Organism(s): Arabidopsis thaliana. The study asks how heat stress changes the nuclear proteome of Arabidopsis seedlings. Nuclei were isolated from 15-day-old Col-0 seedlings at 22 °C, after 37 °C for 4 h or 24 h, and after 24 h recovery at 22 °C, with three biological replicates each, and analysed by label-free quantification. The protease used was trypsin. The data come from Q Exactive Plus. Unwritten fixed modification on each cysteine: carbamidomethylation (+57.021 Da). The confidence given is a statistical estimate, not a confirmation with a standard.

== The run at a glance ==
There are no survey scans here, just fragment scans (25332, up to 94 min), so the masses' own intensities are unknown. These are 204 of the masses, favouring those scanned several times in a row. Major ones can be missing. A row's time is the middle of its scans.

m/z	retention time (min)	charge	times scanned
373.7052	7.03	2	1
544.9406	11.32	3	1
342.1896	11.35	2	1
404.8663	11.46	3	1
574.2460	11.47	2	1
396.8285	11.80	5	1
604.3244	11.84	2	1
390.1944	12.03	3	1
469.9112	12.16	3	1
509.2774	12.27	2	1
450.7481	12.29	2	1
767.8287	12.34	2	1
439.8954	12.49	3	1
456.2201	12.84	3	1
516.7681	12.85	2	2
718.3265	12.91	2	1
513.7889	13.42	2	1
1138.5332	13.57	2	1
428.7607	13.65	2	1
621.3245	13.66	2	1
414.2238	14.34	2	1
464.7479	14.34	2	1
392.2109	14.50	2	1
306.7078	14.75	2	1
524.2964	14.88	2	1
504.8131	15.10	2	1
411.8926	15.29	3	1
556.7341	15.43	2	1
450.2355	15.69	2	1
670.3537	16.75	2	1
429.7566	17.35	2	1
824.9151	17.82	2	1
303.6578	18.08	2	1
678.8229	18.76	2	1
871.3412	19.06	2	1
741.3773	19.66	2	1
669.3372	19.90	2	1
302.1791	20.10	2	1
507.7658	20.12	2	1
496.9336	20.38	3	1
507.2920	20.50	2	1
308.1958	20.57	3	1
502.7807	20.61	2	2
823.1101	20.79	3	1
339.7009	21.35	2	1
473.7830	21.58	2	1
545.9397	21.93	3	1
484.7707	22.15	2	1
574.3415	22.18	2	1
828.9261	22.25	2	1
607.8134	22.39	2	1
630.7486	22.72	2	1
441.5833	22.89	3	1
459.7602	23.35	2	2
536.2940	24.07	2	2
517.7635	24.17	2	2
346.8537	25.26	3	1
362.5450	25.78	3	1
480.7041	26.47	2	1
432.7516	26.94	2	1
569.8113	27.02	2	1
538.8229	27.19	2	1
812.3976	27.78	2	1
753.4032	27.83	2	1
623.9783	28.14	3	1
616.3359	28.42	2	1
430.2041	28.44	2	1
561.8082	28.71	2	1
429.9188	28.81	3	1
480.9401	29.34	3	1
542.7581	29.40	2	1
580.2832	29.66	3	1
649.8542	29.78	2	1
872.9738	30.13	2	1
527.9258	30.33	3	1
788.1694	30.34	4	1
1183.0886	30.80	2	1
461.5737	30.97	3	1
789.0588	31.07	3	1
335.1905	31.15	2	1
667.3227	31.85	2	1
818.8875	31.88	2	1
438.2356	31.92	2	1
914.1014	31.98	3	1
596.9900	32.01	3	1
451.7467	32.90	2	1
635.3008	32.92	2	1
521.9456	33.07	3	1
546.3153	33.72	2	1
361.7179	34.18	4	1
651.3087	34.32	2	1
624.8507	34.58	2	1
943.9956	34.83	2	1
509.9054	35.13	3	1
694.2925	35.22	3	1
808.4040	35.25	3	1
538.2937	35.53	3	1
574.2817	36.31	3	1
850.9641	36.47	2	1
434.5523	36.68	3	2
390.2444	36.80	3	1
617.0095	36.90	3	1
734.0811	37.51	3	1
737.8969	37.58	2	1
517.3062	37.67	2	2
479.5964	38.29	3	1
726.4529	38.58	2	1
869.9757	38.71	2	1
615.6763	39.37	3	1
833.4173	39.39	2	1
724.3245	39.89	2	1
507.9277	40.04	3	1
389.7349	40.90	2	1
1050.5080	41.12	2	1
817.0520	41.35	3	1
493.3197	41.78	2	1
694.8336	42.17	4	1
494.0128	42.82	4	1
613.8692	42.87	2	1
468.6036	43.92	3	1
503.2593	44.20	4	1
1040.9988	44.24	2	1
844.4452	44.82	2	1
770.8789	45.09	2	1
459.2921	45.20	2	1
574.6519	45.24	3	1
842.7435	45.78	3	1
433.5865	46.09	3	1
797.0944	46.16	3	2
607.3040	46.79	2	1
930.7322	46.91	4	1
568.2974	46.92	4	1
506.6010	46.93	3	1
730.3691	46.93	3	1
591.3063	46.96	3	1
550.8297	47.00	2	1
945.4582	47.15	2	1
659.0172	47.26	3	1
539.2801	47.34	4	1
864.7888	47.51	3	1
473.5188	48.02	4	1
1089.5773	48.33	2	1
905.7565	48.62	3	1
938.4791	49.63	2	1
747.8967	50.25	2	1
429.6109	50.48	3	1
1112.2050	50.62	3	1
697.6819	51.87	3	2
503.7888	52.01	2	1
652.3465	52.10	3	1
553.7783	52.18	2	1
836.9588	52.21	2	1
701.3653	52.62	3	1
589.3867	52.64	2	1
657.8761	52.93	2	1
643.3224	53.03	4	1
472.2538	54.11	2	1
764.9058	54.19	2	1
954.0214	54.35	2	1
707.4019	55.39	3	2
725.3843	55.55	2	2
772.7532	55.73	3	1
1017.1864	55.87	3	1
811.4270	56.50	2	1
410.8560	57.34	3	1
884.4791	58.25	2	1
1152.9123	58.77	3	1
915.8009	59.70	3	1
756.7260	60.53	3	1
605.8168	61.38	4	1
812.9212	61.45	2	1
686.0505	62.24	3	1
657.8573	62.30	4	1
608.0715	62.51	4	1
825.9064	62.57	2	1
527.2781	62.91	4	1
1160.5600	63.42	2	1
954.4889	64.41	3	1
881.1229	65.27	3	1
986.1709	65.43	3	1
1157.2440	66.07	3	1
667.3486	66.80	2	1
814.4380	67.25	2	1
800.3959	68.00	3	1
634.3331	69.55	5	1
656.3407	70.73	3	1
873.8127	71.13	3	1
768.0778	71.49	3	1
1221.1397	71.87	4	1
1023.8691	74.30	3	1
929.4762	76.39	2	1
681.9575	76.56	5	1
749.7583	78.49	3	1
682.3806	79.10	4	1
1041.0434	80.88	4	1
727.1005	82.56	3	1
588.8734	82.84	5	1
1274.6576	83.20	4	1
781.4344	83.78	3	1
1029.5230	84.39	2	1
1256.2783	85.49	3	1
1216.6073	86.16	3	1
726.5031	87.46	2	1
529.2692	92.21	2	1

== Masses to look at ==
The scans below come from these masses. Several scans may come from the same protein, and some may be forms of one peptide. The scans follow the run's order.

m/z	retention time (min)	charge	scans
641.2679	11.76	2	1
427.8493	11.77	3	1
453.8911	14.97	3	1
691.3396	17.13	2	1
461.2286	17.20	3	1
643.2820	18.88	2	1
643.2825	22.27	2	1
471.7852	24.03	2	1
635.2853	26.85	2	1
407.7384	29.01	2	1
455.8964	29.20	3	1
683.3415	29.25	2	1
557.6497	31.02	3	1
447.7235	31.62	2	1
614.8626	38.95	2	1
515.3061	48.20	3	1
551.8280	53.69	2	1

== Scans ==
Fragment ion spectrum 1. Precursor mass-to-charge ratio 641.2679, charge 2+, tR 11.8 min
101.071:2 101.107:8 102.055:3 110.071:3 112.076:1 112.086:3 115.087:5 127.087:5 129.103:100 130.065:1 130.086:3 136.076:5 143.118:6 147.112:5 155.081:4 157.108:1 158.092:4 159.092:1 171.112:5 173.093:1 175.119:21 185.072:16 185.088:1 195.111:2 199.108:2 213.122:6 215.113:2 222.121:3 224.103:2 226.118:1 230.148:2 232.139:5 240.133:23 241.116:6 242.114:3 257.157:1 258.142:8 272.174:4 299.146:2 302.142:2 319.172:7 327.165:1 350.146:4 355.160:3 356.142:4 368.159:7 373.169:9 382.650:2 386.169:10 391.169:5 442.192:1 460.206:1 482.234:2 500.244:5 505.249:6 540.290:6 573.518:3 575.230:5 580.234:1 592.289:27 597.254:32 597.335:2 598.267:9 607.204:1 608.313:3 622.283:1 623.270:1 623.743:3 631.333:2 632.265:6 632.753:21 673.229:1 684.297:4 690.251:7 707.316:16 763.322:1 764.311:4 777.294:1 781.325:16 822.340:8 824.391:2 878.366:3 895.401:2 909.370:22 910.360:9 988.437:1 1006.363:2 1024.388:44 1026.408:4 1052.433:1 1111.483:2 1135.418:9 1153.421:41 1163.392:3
Assignments: 175.119 y1 +R, 232.139 y2 +G, 319.172 y3 +S, 505.249 y4 +W, 592.289 y5 +S, 707.316 y6 +D, 822.340 y7 +D, 909.370 y8 +S, 1024.388 y9 +D, 1153.421 y10 +E, 258.142 b2 +KE, 373.169 b3 +D, 460.206 b4 +S, 575.230 b5 +D, 690.251 b6 +D, 777.294 b7 +S, 157.108 y1-H2O, 158.092 y1-NH3, 215.113 y2-NH3, 302.142 y3-NH3, 1135.418 y10-H2O, 240.133 b2-H2O, 241.116 b2-NH3, 355.160 b3-H2O, 356.142 b3-NH3, 442.192 b4-H2O, 673.229 b6-NH3, 101.107 a1, 230.148 a2, 632.265 precursor-H2O++, 632.753 precursor-NH3++, 102.055 imm E, 112.086 imm R-NH3, 159.092 imm W
Leading candidate: KEDSDDSWSGR
Probability correct: 99%
Protein: Heat shock protein 21, chloroplastic (HSP21, P31170)

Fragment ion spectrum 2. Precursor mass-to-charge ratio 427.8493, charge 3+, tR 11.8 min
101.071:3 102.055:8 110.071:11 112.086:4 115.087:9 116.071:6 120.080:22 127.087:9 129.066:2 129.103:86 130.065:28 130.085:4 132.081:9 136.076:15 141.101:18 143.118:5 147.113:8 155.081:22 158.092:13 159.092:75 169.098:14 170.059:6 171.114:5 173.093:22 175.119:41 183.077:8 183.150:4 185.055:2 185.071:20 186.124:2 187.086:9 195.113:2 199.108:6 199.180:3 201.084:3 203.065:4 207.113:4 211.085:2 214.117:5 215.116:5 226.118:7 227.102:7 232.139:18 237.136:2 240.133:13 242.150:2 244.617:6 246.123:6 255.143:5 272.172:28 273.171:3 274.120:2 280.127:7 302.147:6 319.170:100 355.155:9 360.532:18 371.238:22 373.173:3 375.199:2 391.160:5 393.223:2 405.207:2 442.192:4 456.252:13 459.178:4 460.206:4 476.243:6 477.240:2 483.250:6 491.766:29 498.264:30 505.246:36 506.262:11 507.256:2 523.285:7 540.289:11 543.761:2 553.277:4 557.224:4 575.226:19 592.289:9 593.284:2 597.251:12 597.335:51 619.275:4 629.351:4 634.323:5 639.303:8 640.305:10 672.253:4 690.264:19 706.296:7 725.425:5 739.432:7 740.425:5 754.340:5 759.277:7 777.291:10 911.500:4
The same neutral mass as scan 1, in a different charge state and at about the same time. Shared peaks include scan 1's b5, b6, b7, y1, y2, y3, y4 and y5.
Assignments: 175.119 y1 +R, 232.139 y2 +G, 319.170 y3 +S, 505.246 y4 +W, 592.289 y5 +S, 373.173 b3 +KED, 187.086 b3++, 460.206 b4 +S, 575.226 b5 +D, 690.264 b6 +D, 777.291 b7 +S, 158.092 y1-NH3, 215.116 y2-NH3, 302.147 y3-NH3, 244.617 y4-NH3++, 240.133 b2-H2O, 355.155 b3-H2O, 442.192 b4-H2O, 557.224 b5-H2O, 672.253 b6-H2O, 759.277 b7-H2O, 102.055 imm E, 112.086 imm R-NH3, 159.092 imm W
Leading candidate: KEDSDDSWSGR
Probability correct: 99%
Protein: Heat shock protein 21, chloroplastic (HSP21, P31170)

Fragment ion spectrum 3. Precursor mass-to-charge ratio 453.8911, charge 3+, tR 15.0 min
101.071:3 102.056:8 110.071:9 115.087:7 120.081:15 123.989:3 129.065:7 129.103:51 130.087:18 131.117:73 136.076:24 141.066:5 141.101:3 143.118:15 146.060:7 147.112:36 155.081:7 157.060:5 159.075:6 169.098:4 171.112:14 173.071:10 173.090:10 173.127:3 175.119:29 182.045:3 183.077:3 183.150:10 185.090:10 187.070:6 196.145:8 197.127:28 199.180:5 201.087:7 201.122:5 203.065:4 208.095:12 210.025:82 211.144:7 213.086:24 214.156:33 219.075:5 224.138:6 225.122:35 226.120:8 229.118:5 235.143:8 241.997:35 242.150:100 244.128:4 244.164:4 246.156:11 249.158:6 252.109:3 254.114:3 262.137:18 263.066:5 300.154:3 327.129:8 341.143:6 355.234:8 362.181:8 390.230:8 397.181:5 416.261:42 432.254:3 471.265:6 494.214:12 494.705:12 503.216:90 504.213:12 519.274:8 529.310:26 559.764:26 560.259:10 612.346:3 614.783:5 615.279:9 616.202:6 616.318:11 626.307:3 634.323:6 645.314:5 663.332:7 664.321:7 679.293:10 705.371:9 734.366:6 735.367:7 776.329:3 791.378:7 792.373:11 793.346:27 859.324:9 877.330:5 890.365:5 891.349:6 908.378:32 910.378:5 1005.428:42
Assignments: 147.112 y1 +K, 262.137 y2 +D, 390.230 y3 +K, 519.274 y4 +E, 793.346 y6 +NC, 397.181 y6++, 908.378 y7 +D, 1005.428 y8 +P, 503.216 y8++, 559.764 y9++ +L, 242.150 b2 +LQ, 355.234 b3 +L, 129.103 y1-H2O, 130.087 y1-NH3, 244.128 y2-H2O, 776.329 y6-NH3, 890.365 y7-H2O, 891.349 y7-NH3, 494.214 y8-H2O++, 494.705 y8-NH3++, 614.783 y10-H2O++, 615.279 y10-NH3++, 224.138 b2-H2O, 225.122 b2-NH3, 664.321 b6-NH3, 214.156 a2, 327.129 PDN internal, 616.202 PDNCE internal, 101.071 imm Q, 102.056 imm E
Leading candidate: LQLPDNCEKDK
Probability correct: 99%
Protein: Heat shock protein 21, chloroplastic (HSP21, P31170)

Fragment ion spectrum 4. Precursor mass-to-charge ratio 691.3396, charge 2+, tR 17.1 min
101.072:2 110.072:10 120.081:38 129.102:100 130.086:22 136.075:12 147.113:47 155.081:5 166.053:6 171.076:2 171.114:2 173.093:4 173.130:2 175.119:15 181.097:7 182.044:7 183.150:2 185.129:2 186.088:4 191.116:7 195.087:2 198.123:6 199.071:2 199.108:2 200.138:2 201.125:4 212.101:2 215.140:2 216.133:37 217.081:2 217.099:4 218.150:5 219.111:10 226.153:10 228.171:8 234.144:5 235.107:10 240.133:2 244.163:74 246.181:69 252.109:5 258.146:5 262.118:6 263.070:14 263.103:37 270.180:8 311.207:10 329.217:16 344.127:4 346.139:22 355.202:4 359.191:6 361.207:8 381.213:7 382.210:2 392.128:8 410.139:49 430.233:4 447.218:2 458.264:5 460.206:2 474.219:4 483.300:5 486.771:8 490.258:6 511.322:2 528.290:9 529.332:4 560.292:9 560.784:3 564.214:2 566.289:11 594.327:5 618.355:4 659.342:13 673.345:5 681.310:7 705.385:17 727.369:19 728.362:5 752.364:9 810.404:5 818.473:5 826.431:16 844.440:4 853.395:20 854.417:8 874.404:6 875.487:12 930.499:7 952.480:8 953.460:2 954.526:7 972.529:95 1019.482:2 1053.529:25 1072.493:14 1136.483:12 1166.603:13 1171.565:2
Assignments: 147.113 y1 +K, 246.181 y2 +V, 361.207 y3 +D, 490.258 y4 +E, 618.355 y5 +K, 705.385 y6 +S, 818.473 y7 +L, 875.487 y8 +G, 972.529 y9 +P, 486.771 y9++, 560.292 y10++ +M(+15.99), 263.103 b2 +FD, 410.139 b3 +M(+15.99), 564.214 b5 +PG, 1136.483 b10, 129.102 y1-H2O, 130.086 y1-NH3, 228.171 y2-H2O, 954.526 y9-H2O, 528.290 y10-CH4SO++, 346.139 b3-CH4SO, 392.128 b3-H2O, 874.404 b8-H2O, 1072.493 b10-CH4SO, 1171.565 b11-CH4SO, 235.107 a2, 659.342 precursor-CH4SO++, 240.133 GLS-H2O internal, 258.146 GLS internal, 458.264 LSKE internal, 460.206 SKED internal, 120.081 imm F
Leading candidate: FDM(+15.99)PGLSKEDVK
Probability correct: 99%
Protein: Heat shock protein 21, chloroplastic (HSP21, P31170)
Probable second peptide in the scan: SKITVTADGQFSK (2+, m/z 691.37): 216.133 b2, 234.144 y2, 329.217 b3, 381.213 y3, 529.332 b5, 752.364 y7, 952.480 y9, 1053.529 y10, 1166.603 y11

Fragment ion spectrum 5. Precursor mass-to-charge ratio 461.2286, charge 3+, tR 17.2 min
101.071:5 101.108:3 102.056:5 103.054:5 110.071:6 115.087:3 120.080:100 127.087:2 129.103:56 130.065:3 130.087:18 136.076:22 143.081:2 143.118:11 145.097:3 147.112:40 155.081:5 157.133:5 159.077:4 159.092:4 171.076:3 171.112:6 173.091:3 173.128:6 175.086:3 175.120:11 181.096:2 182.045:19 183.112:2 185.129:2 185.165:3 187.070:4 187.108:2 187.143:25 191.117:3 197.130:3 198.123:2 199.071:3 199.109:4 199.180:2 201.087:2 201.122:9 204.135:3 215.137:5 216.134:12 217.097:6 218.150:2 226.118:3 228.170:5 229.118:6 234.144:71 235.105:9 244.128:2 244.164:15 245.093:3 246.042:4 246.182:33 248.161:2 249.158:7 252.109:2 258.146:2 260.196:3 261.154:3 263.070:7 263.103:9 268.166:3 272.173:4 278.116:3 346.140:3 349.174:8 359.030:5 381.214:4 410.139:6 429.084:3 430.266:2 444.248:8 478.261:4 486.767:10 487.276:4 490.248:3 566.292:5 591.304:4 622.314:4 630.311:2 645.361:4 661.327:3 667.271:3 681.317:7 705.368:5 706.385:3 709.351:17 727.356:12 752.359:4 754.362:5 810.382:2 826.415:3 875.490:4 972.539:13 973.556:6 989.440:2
The same neutral mass as scan 4, in a different charge state and at about the same time. Recurring here: that scan's b3, y1, y2, y4, y6, y8, y9 and y9++.
Assignments: 147.112 y1 +K, 246.182 y2 +V, 490.248 y4 +ED, 705.368 y6 +SK, 875.490 y8 +GL, 972.539 y9 +P, 486.767 y9++, 263.103 b2 +FD, 410.139 b3 +M(+15.99), 129.103 y1-H2O, 130.087 y1-NH3, 228.170 y2-H2O, 478.261 y9-NH3++, 245.093 b2-H2O, 346.140 b3-CH4SO, 235.105 a2, 258.146 GLS internal, 268.166 PGL internal, 101.108 imm K, 102.056 imm E, 120.080 imm F
Leading candidate: FDM(+15.99)PGLSKEDVK
Probability correct: 99%
Protein: Heat shock protein 21, chloroplastic (HSP21, P31170)

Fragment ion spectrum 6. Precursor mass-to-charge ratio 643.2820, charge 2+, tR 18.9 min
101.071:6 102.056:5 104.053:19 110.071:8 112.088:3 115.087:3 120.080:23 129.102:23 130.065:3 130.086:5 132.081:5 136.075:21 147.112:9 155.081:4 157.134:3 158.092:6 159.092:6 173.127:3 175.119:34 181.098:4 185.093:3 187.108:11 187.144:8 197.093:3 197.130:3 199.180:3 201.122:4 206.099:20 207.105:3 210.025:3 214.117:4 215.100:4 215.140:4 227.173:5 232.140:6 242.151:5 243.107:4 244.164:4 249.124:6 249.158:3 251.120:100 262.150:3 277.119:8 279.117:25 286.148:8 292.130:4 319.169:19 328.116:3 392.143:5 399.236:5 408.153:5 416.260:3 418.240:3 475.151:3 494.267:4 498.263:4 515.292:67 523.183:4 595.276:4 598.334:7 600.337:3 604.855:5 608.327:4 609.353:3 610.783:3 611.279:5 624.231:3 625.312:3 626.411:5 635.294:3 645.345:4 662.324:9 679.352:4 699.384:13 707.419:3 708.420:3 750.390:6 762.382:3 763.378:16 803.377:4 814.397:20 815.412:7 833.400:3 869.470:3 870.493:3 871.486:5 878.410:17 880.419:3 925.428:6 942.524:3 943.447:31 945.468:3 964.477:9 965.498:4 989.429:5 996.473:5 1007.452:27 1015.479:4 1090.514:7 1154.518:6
Assignments: 175.119 y1 +R, 232.140 y2 +G, 319.169 y3 +S, 418.240 y4 +V, 515.292 y5 +P, 662.324 y6 +M(+15.99), 763.378 y7 +T, 878.410 y8 +D, 1007.452 y9 +E, 1154.518 y10 +F, 279.117 b2 +MF, 408.153 b3 +E, 523.183 b4 +D, 624.231 b5 +T, 158.092 y1-NH3, 498.263 y5-NH3, 598.334 y6-CH4SO, 943.447 y9-CH4SO, 989.429 y9-H2O, 1090.514 y10-CH4SO, 251.120 a2, 611.279 precursor-CH4SO++, 187.108 VS internal, 197.130 PV internal, 249.124 FE-CO internal, 277.119 FE internal, 392.143 FED internal, 102.056 imm E, 104.053 imm M, 112.088 imm R-NH3, 120.080 imm F
Leading candidate: MFEDTM(+15.99)PVSGR
Probability correct: 99%
Protein: Heat shock protein 21, chloroplastic (HSP21, P31170)

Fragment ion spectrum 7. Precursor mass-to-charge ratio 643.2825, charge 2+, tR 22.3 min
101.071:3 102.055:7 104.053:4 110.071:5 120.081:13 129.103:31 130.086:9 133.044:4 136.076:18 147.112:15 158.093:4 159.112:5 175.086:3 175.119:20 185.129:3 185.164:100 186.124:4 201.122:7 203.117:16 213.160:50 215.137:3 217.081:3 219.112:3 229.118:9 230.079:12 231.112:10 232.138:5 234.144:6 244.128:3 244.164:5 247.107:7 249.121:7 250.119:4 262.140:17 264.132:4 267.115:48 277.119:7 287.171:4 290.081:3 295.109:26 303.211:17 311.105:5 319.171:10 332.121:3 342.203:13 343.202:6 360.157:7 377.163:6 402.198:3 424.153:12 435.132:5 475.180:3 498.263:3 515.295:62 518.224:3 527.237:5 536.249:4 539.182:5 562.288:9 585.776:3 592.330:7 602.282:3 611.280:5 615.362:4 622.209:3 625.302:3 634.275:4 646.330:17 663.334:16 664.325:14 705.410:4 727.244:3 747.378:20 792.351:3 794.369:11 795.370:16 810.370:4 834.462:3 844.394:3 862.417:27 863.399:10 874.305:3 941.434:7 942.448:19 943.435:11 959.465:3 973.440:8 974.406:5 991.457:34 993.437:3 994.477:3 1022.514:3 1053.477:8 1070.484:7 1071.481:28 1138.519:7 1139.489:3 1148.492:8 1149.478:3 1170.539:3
Same precursor as scan 6, but 3 min later. A modification may sit on another residue here, which would move the fragments between the two sites. Shared peaks include that scan's y1, y2, y3 and y5.
Assignments: 175.119 y1 +R, 232.138 y2 +G, 319.171 y3 +S, 515.295 y5 +PV, 646.330 y6 +M, 747.378 y7 +T, 862.417 y8 +D, 991.457 y9 +E, 1138.519 y10 +F, 295.109 b2 +M(+15.99)F, 424.153 b3 +E, 539.182 b4 +D, 158.093 y1-NH3, 498.263 y5-NH3, 844.394 y8-H2O, 973.440 y9-H2O, 974.406 y9-NH3, 231.112 b2-CH4SO, 360.157 b3-CH4SO, 475.180 b4-CH4SO, 622.209 b5-H2O, 267.115 a2, 611.280 precursor-CH4SO++, 634.275 precursor-H2O++, 244.128 VSG internal, 102.055 imm E, 104.053 imm M, 120.081 imm F
Leading candidate: M(+15.99)FEDTMPVSGR
Probability correct: 99%
Protein: Heat shock protein 21, chloroplastic (HSP21, P31170)

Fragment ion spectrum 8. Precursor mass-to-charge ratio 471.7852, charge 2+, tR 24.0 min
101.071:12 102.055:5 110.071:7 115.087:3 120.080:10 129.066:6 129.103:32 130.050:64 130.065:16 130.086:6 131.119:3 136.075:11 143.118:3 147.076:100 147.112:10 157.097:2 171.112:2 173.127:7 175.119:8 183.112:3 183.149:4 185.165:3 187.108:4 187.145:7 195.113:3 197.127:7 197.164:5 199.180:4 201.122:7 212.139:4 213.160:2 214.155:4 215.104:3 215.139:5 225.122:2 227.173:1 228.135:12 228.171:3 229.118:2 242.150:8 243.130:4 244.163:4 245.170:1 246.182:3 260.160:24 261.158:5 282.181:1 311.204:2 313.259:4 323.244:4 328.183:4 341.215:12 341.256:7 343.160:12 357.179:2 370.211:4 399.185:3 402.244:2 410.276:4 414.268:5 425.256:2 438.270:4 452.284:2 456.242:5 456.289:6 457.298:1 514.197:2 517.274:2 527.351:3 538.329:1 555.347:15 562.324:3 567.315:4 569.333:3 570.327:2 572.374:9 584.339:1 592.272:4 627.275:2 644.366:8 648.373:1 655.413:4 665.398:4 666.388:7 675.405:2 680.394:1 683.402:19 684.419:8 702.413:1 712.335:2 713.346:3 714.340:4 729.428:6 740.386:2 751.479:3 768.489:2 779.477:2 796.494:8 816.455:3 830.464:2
Assignments: 147.076 y1 +Q, 260.160 y2 +I, 228.171 b2 +KV, 341.256 b3 +I, 456.289 b4 +D, 555.347 b5 +V, 683.402 b6 +Q, 796.494 b7 +I, 129.066 y1-H2O, 130.050 y1-NH3, 242.150 y2-H2O, 243.130 y2-NH3, 370.211 y3-H2O, 323.244 b3-H2O, 438.270 b4-H2O, 538.329 b5-NH3, 665.398 b6-H2O, 666.388 b6-NH3, 779.477 b7-NH3, 313.259 a3, 655.413 a6, 185.165 VI-CO internal, 187.108 DV-CO internal, 201.122 ID-CO internal, 213.160 VI internal, 215.104 DV internal, 228.135 VQ internal, 229.118 ID internal, 343.160 DVQ internal, 456.242 IDVQ internal, 101.071 imm Q
Leading candidate: KVIDVQIQ
Probability correct: 99%
Protein: Heat shock protein 21, chloroplastic (HSP21, P31170)

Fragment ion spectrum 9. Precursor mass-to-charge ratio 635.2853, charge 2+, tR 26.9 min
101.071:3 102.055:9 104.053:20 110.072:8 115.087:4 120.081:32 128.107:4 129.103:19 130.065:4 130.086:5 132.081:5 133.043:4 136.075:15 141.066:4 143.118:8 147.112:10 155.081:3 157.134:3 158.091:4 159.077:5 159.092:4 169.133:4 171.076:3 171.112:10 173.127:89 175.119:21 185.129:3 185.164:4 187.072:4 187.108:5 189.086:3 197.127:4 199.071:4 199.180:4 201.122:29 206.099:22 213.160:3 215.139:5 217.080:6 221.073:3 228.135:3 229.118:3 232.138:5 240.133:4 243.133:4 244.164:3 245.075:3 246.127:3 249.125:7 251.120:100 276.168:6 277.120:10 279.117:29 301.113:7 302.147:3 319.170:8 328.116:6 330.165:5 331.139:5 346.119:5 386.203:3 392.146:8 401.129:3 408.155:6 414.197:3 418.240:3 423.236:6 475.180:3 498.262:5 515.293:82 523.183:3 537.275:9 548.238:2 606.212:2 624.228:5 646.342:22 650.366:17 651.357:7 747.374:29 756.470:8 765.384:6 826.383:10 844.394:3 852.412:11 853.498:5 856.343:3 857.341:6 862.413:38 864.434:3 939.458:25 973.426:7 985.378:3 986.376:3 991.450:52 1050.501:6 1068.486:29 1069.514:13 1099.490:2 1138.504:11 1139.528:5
Compared with scan 6, the neutral mass is about 15.99 Da lighter. Recurring here: that scan's b3, b4, b5, y1, y2, y3, y4 and y5. Shifted by that mass: scan 6's y6 to 646.342, y7 to 747.374, y8 to 862.413, y9 to 991.450, y10 to 1138.504.
Assignments: 175.119 y1 +R, 232.138 y2 +G, 319.170 y3 +S, 418.240 y4 +V, 515.293 y5 +P, 646.342 y6 +M, 747.374 y7 +T, 862.413 y8 +D, 991.450 y9 +E, 1138.504 y10 +F, 279.117 b2 +MF, 408.155 b3 +E, 523.183 b4 +D, 624.228 b5 +T, 158.091 y1-NH3, 302.147 y3-NH3, 498.262 y5-NH3, 844.394 y8-H2O, 973.426 y9-H2O, 606.212 b5-H2O, 251.120 a2, 169.133 PV-CO internal, 187.108 VS internal, 189.086 DT-CO internal, 197.127 PV internal, 199.071 DT-H2O internal, 217.080 DT internal, 245.075 ED internal, 277.120 FE internal, 392.146 FED internal, 102.055 imm E, 104.053 imm M, 120.081 imm F
Leading candidate: MFEDTMPVSGR
Probability correct: 99%
Protein: Heat shock protein 21, chloroplastic (HSP21, P31170)
Probable second peptide in the scan: SIESSDLNFTR (2+, m/z 634.81): 201.122 b2, 276.168 y2, 330.165 b3, 423.236 y3, 537.275 y4, 765.384 y6, 852.412 y7, 1068.486 y9

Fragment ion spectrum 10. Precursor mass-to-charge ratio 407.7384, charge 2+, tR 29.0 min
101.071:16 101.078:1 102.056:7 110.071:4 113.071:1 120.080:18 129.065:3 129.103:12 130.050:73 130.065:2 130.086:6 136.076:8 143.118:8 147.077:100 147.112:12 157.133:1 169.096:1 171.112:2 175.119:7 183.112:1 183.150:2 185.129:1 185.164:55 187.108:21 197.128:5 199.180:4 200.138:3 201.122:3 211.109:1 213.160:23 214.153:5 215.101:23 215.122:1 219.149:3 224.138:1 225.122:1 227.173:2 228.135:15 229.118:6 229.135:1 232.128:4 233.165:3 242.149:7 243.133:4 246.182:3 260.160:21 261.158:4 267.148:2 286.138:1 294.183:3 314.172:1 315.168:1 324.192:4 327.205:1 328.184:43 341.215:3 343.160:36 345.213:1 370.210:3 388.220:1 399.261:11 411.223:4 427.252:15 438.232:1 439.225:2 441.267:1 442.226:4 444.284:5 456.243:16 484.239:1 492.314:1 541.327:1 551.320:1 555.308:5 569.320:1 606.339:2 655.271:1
Compared with scan 8, the neutral mass is about 128.09 Da lighter. The peaks in common include that scan's y1 and y2. Moved by the same mass: scan 8's b3 to 213.160 (b2 here), b5 to 427.252 (b4 here), b6 to 555.308 (b5 here).
Assignments: 147.077 y1 +Q, 260.160 y2 +I, 388.220 y3 +Q, 213.160 b2 +VI, 328.184 b3 +D, 427.252 b4 +V, 555.308 b5 +Q, 129.065 y1-H2O, 130.050 y1-NH3, 242.149 y2-H2O, 243.133 y2-NH3, 370.210 y3-H2O, 185.164 a2, 399.261 a4, 187.108 DV-CO internal, 200.138 VQ-CO internal, 201.122 ID-CO internal, 215.101 DV internal, 228.135 VQ internal, 229.118 ID internal, 343.160 DVQ internal, 456.243 IDVQ internal, 101.071 imm Q
Leading candidate: VIDVQIQ
Probability correct: 95%
Protein: Heat shock protein 21, chloroplastic (HSP21, P31170)

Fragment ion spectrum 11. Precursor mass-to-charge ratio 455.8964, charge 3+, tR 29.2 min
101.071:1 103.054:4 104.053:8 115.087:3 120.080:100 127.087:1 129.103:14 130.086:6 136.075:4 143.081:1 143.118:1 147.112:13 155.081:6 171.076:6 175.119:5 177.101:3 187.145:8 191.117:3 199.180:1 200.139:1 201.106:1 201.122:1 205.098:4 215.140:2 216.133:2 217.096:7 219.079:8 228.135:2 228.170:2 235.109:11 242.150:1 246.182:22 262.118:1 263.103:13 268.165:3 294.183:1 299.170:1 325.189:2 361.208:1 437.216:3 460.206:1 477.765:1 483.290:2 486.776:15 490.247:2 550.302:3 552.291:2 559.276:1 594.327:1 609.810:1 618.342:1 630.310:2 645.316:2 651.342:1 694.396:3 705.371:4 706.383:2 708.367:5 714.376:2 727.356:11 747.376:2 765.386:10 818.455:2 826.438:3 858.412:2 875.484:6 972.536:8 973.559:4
Relative to scan 5, the neutral mass is about 16.00 Da lighter. Shared peaks include scan 5's b2, y1, y2, y4, y6, y8, y9 and y9++.
Assignments: 147.112 y1 +K, 246.182 y2 +V, 361.208 y3 +D, 490.247 y4 +E, 618.342 y5 +K, 705.371 y6 +S, 818.455 y7 +L, 875.484 y8 +G, 972.536 y9 +P, 486.776 y9++, 552.291 y10++ +M, 609.810 y11++ +D, 263.103 b2 +FD, 129.103 y1-H2O, 130.086 y1-NH3, 228.170 y2-H2O, 477.765 y9-H2O++, 858.412 b8-H2O, 235.109 a2, 127.087 PG-CO internal, 155.081 PG internal, 201.122 LS internal, 216.133 SK internal, 268.165 PGL internal, 460.206 SKED internal, 483.290 PGLSK internal, 104.053 imm M, 120.080 imm F
Leading candidate: FDMPGLSKEDVK
Probability correct: 99%
Protein: Heat shock protein 21, chloroplastic (HSP21, P31170)

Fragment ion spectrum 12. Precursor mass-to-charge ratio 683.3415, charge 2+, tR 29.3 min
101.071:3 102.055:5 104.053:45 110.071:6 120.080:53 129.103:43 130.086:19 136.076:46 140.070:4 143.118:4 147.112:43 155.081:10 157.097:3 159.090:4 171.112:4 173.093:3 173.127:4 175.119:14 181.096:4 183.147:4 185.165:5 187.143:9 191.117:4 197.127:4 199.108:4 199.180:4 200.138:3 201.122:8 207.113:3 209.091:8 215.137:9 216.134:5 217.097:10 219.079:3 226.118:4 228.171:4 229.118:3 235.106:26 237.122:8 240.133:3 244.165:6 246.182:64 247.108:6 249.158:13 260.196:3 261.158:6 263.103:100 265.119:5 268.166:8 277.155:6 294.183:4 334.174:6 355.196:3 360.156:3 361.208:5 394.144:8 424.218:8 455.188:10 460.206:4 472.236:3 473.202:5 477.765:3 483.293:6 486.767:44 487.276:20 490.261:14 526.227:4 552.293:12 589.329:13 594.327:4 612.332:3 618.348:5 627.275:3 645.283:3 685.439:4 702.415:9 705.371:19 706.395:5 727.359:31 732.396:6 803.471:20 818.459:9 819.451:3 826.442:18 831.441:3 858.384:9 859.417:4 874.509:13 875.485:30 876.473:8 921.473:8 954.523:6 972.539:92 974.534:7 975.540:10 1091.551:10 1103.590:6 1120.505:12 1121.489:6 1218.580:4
The same neutral mass as scan 11, at another charge and at about the same time. The peaks in common include scan 11's y3, y5, y6, y7, y8, y9, y9++ and y10++.
Assignments: 147.112 y1 +K, 246.182 y2 +V, 361.208 y3 +D, 618.348 y5 +KE, 705.371 y6 +S, 818.459 y7 +L, 875.485 y8 +G, 972.539 y9 +P, 486.767 y9++, 1103.590 y10 +M, 552.293 y10++, 263.103 b2 +FD, 394.144 b3 +M, 1120.505 b10, 129.103 y1-H2O, 130.086 y1-NH3, 228.171 y2-H2O, 472.236 y4-H2O, 954.523 y9-H2O, 477.765 y9-H2O++, 235.106 a2, 143.118 GL-CO internal, 155.081 PG internal, 171.112 GL internal, 173.127 LS-CO internal, 201.122 LS internal, 216.134 SK internal, 268.166 PGL internal, 355.196 PGLS internal, 460.206 SKED internal, 483.293 PGLSK internal, 612.332 PGLSKE internal, 102.055 imm E, 104.053 imm M, 120.080 imm F
Leading candidate: FDMPGLSKEDVK
Probability correct: 99%
Protein: Heat shock protein 21, chloroplastic (HSP21, P31170)

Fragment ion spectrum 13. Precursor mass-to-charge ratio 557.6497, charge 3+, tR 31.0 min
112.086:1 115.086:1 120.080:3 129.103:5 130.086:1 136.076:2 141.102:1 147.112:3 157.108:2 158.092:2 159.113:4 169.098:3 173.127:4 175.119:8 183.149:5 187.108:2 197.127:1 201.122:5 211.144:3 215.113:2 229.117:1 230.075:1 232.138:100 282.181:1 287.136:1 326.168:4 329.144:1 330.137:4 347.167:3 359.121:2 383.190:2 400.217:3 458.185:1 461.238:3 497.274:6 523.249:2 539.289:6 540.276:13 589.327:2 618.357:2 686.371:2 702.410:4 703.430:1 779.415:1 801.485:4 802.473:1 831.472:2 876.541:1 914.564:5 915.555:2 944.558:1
Assignments: 147.112 y1 +K, 461.238 y4 +GEQ, 589.327 y5 +K, 702.410 y6 +I, 801.485 y7 +V, 914.564 y8 +L, 686.371 y12++, 779.415 y14++ +SV, 201.122 b2 +IS, 129.103 y1-H2O, 130.086 y1-NH3, 282.181 b3-H2O, 173.127 a2
Leading candidate: ISVEDNVLVIKGEQK
Probability correct: 90%
Protein: Heat shock protein 21, chloroplastic (HSP21, P31170)

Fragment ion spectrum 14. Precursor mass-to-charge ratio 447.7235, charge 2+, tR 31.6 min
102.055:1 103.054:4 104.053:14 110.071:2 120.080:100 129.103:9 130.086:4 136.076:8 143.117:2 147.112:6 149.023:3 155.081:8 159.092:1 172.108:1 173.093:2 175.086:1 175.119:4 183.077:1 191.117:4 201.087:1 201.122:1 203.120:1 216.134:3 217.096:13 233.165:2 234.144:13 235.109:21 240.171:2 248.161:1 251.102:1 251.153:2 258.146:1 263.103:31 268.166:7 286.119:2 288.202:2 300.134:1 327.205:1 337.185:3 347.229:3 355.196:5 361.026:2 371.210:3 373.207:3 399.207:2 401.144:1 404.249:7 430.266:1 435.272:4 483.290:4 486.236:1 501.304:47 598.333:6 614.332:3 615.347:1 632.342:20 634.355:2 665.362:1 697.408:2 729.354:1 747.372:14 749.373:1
Relative to scan 11, the neutral mass is about 471.23 Da lighter. The peaks in common include that scan's b2 and y1. Shifted by that mass, divided by the ion's charge: that scan's y7 to 347.229 (y3 here), y8 to 404.249 (y4 here), y9 to 501.304 (y5 here), y9++ to 251.153 (y5++ here).
Assignments: 147.112 y1 +K, 234.144 y2 +S, 347.229 y3 +L, 404.249 y4 +G, 501.304 y5 +P, 251.153 y5++, 632.342 y6 +M, 747.372 y7 +D, 263.103 b2 +FD, 129.103 y1-H2O, 130.086 y1-NH3, 216.134 y2-H2O, 483.290 y5-H2O, 614.332 y6-H2O, 729.354 y7-H2O, 235.109 a2, 155.081 PG internal, 201.122 LS internal, 258.146 GLS internal, 268.166 PGL internal, 286.119 MPG internal, 355.196 PGLS internal, 399.207 MPGL internal, 104.053 imm M, 120.080 imm F
Leading candidate: FDMPGLSK
Probability correct: 99%
Protein: Heat shock protein 21, chloroplastic (HSP21, P31170)

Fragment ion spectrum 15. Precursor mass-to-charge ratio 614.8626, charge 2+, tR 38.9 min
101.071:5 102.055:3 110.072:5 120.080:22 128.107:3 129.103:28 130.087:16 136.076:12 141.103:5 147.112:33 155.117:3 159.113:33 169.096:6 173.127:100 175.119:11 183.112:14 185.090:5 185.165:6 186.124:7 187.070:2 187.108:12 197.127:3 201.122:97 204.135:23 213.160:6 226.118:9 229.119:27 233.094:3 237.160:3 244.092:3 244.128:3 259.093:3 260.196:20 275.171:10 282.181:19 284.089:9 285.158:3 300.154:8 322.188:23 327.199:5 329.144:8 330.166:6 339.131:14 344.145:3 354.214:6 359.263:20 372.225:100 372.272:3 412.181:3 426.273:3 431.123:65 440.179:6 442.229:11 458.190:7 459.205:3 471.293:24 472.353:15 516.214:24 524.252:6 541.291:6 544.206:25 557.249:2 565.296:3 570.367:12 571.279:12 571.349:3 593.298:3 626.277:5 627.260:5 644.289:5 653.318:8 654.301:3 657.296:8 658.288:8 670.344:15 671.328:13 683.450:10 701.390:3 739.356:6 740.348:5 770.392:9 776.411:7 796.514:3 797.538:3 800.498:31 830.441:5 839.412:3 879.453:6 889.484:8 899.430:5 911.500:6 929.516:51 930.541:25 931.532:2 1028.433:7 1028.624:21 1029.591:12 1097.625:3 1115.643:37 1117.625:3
Against scan 13, the neutral mass is about 442.22 Da lighter. Recurring here: that scan's b2 and y1. Shifted by that mass: that scan's y6 to 260.196 (y2 here), y7 to 359.263 (y3 here), y8 to 472.353 (y4 here).
Assignments: 147.112 y1 +K, 260.196 y2 +I, 359.263 y3 +V, 472.353 y4 +L, 800.498 y7 +DNV, 929.516 y8 +E, 1115.643 y10 +SV, 201.122 b2 +IS, 129.103 y1-H2O, 130.087 y1-NH3, 1097.625 y10-H2O, 183.112 b2-H2O, 282.181 b3-H2O, 739.356 b7-H2O, 740.348 b7-NH3, 173.127 a2, 327.199 NVL internal, 329.144 DNV internal, 344.145 VED internal, 426.273 NVLV internal, 442.229 DNVL internal, 458.190 VEDN internal, 102.055 imm E
Leading candidate: ISVEDNVLVIK
Probability correct: 99%
Protein: Heat shock protein 21, chloroplastic (HSP21, P31170)

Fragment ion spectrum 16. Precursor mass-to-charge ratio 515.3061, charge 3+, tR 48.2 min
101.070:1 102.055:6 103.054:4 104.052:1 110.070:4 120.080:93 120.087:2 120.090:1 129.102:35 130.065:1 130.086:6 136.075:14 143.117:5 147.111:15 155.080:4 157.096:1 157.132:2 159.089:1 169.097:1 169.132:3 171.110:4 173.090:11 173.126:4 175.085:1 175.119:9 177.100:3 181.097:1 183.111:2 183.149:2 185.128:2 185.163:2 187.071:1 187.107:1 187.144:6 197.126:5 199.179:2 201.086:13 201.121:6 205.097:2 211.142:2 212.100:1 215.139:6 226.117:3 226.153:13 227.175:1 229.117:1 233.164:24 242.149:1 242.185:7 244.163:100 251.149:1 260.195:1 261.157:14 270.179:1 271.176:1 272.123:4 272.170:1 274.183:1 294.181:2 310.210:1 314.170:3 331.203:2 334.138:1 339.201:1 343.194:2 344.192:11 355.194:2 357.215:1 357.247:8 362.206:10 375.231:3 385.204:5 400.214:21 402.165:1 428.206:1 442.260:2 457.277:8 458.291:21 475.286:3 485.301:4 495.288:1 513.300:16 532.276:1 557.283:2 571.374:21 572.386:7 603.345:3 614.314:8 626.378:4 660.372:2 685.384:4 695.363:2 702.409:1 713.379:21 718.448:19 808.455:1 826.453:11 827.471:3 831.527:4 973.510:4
Assignments: 147.111 y1 +K, 244.163 y2 +P, 357.247 y3 +I, 458.291 y4 +T, 571.374 y5 +I, 718.448 y6 +F, 831.527 y7 +L, 201.086 b2 +AE, 314.170 b3 +L, 442.260 b4 +K, 557.283 b5 +N(+0.98), 614.314 b6 +G, 713.379 b7 +V, 826.453 b8 +L, 973.510 b9 +F, 129.102 y1-H2O, 130.086 y1-NH3, 226.153 y2-H2O, 485.301 y9-H2O++, 695.363 b7-H2O, 808.455 b8-H2O, 173.090 a2, 685.384 a7, 157.096 GV internal, 183.149 IP-CO internal, 187.144 IT-CO internal, 197.126 IT-H2O internal, 211.142 IP internal, 215.139 IT internal, 233.164 LF-CO internal, 242.185 LK internal, 261.157 LF internal, 270.179 GVL internal, 272.123 N(+0.98)GV internal, 344.192 FIT-H2O internal, 362.206 FIT internal, 385.204 N(+0.98)GVL internal, 400.214 KN(+0.98)GV internal, 475.286 LFIT internal, 102.055 imm E, 120.080 imm F
Leading candidate: AELKN(+0.98)GVLFITIPK
Probability correct: 98%
Protein: Heat shock protein 21, chloroplastic (HSP21, P31170)

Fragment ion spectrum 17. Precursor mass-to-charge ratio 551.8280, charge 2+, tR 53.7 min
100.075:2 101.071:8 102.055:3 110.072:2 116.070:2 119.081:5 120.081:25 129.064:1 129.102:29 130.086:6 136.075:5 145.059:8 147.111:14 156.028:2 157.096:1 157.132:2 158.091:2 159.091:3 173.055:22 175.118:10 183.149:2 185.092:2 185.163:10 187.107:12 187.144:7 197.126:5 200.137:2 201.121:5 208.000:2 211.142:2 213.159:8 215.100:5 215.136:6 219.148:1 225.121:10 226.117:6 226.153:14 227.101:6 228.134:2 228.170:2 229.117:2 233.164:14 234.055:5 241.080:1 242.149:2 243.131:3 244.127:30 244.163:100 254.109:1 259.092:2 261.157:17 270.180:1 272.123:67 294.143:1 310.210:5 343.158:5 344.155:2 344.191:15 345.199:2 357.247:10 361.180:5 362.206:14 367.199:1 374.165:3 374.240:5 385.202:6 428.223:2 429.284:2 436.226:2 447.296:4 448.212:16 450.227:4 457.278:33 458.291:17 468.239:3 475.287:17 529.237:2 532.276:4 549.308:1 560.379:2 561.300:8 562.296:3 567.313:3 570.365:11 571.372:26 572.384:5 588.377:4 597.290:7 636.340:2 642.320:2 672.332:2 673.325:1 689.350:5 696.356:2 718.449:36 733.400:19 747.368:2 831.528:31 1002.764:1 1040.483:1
Against scan 16, the neutral mass is about 441.26 Da lighter. Shared peaks include scan 16's y1, y2, y3, y4, y5, y6 and y7. Shifted by that mass: scan 16's b6 to 173.055 (b2 here), b7 to 272.123 (b3 here), b8 to 385.202 (b4 here).
Assignments: 147.111 y1 +K, 244.163 y2 +P, 357.247 y3 +I, 458.291 y4 +T, 571.372 y5 +I, 718.449 y6 +F, 831.528 y7 +L, 173.055 b2 +N(+0.98)G, 272.123 b3 +V, 385.202 b4 +L, 532.276 b5 +F, 129.102 y1-H2O, 130.086 y1-NH3, 226.153 y2-H2O, 156.028 b2-NH3, 254.109 b3-H2O, 367.199 b4-H2O, 145.059 a2, 244.127 a3, 157.096 GV internal, 183.149 IP-CO internal, 185.163 VL-CO internal, 187.144 IT-CO internal, 197.126 IT-H2O internal, 211.142 IP internal, 213.159 VL internal, 215.136 IT internal, 233.164 LF-CO internal, 261.157 LF internal, 270.180 GVL internal, 362.206 FIT internal, 374.240 LFI internal, 475.287 LFIT internal, 120.081 imm F
Leading candidate: N(+0.98)GVLFITIPK
Probability correct: 98%
Protein: Heat shock protein 21, chloroplastic (HSP21, P31170)

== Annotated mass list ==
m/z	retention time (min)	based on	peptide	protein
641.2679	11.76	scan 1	KEDSDDSWSGR	HSP21
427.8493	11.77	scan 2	KEDSDDSWSGR	HSP21
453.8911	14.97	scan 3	LQLPDNCEKDK	HSP21
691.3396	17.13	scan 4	FDM(+15.99)PGLSKEDVK	HSP21
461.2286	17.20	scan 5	FDM(+15.99)PGLSKEDVK	HSP21
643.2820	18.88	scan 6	MFEDTM(+15.99)PVSGR	HSP21
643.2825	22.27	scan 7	M(+15.99)FEDTMPVSGR	HSP21
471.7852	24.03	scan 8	KVIDVQIQ	HSP21
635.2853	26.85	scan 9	MFEDTMPVSGR	HSP21
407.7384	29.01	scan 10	VIDVQIQ	HSP21
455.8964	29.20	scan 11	FDMPGLSKEDVK	HSP21
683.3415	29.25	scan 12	FDMPGLSKEDVK	HSP21
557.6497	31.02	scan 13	ISVEDNVLVIKGEQK	HSP21
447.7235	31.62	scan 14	FDMPGLSK	HSP21
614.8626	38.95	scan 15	ISVEDNVLVIK	HSP21
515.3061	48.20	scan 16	AELKN(+0.98)GVLFITIPK	HSP21
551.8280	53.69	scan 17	N(+0.98)GVLFITIPK	HSP21

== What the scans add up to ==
- Scans 1, 2, 3, 4, 5, 6, 7, 8, 9, 10, 11, 12, 13, 14, 15, 16 and 17: 11 peptides of Heat shock protein 21, chloroplastic (HSP21, P31170). These scans cover residues 105-115, 142-179, 188-198, 201-214 and 220-227 of its 227 residues.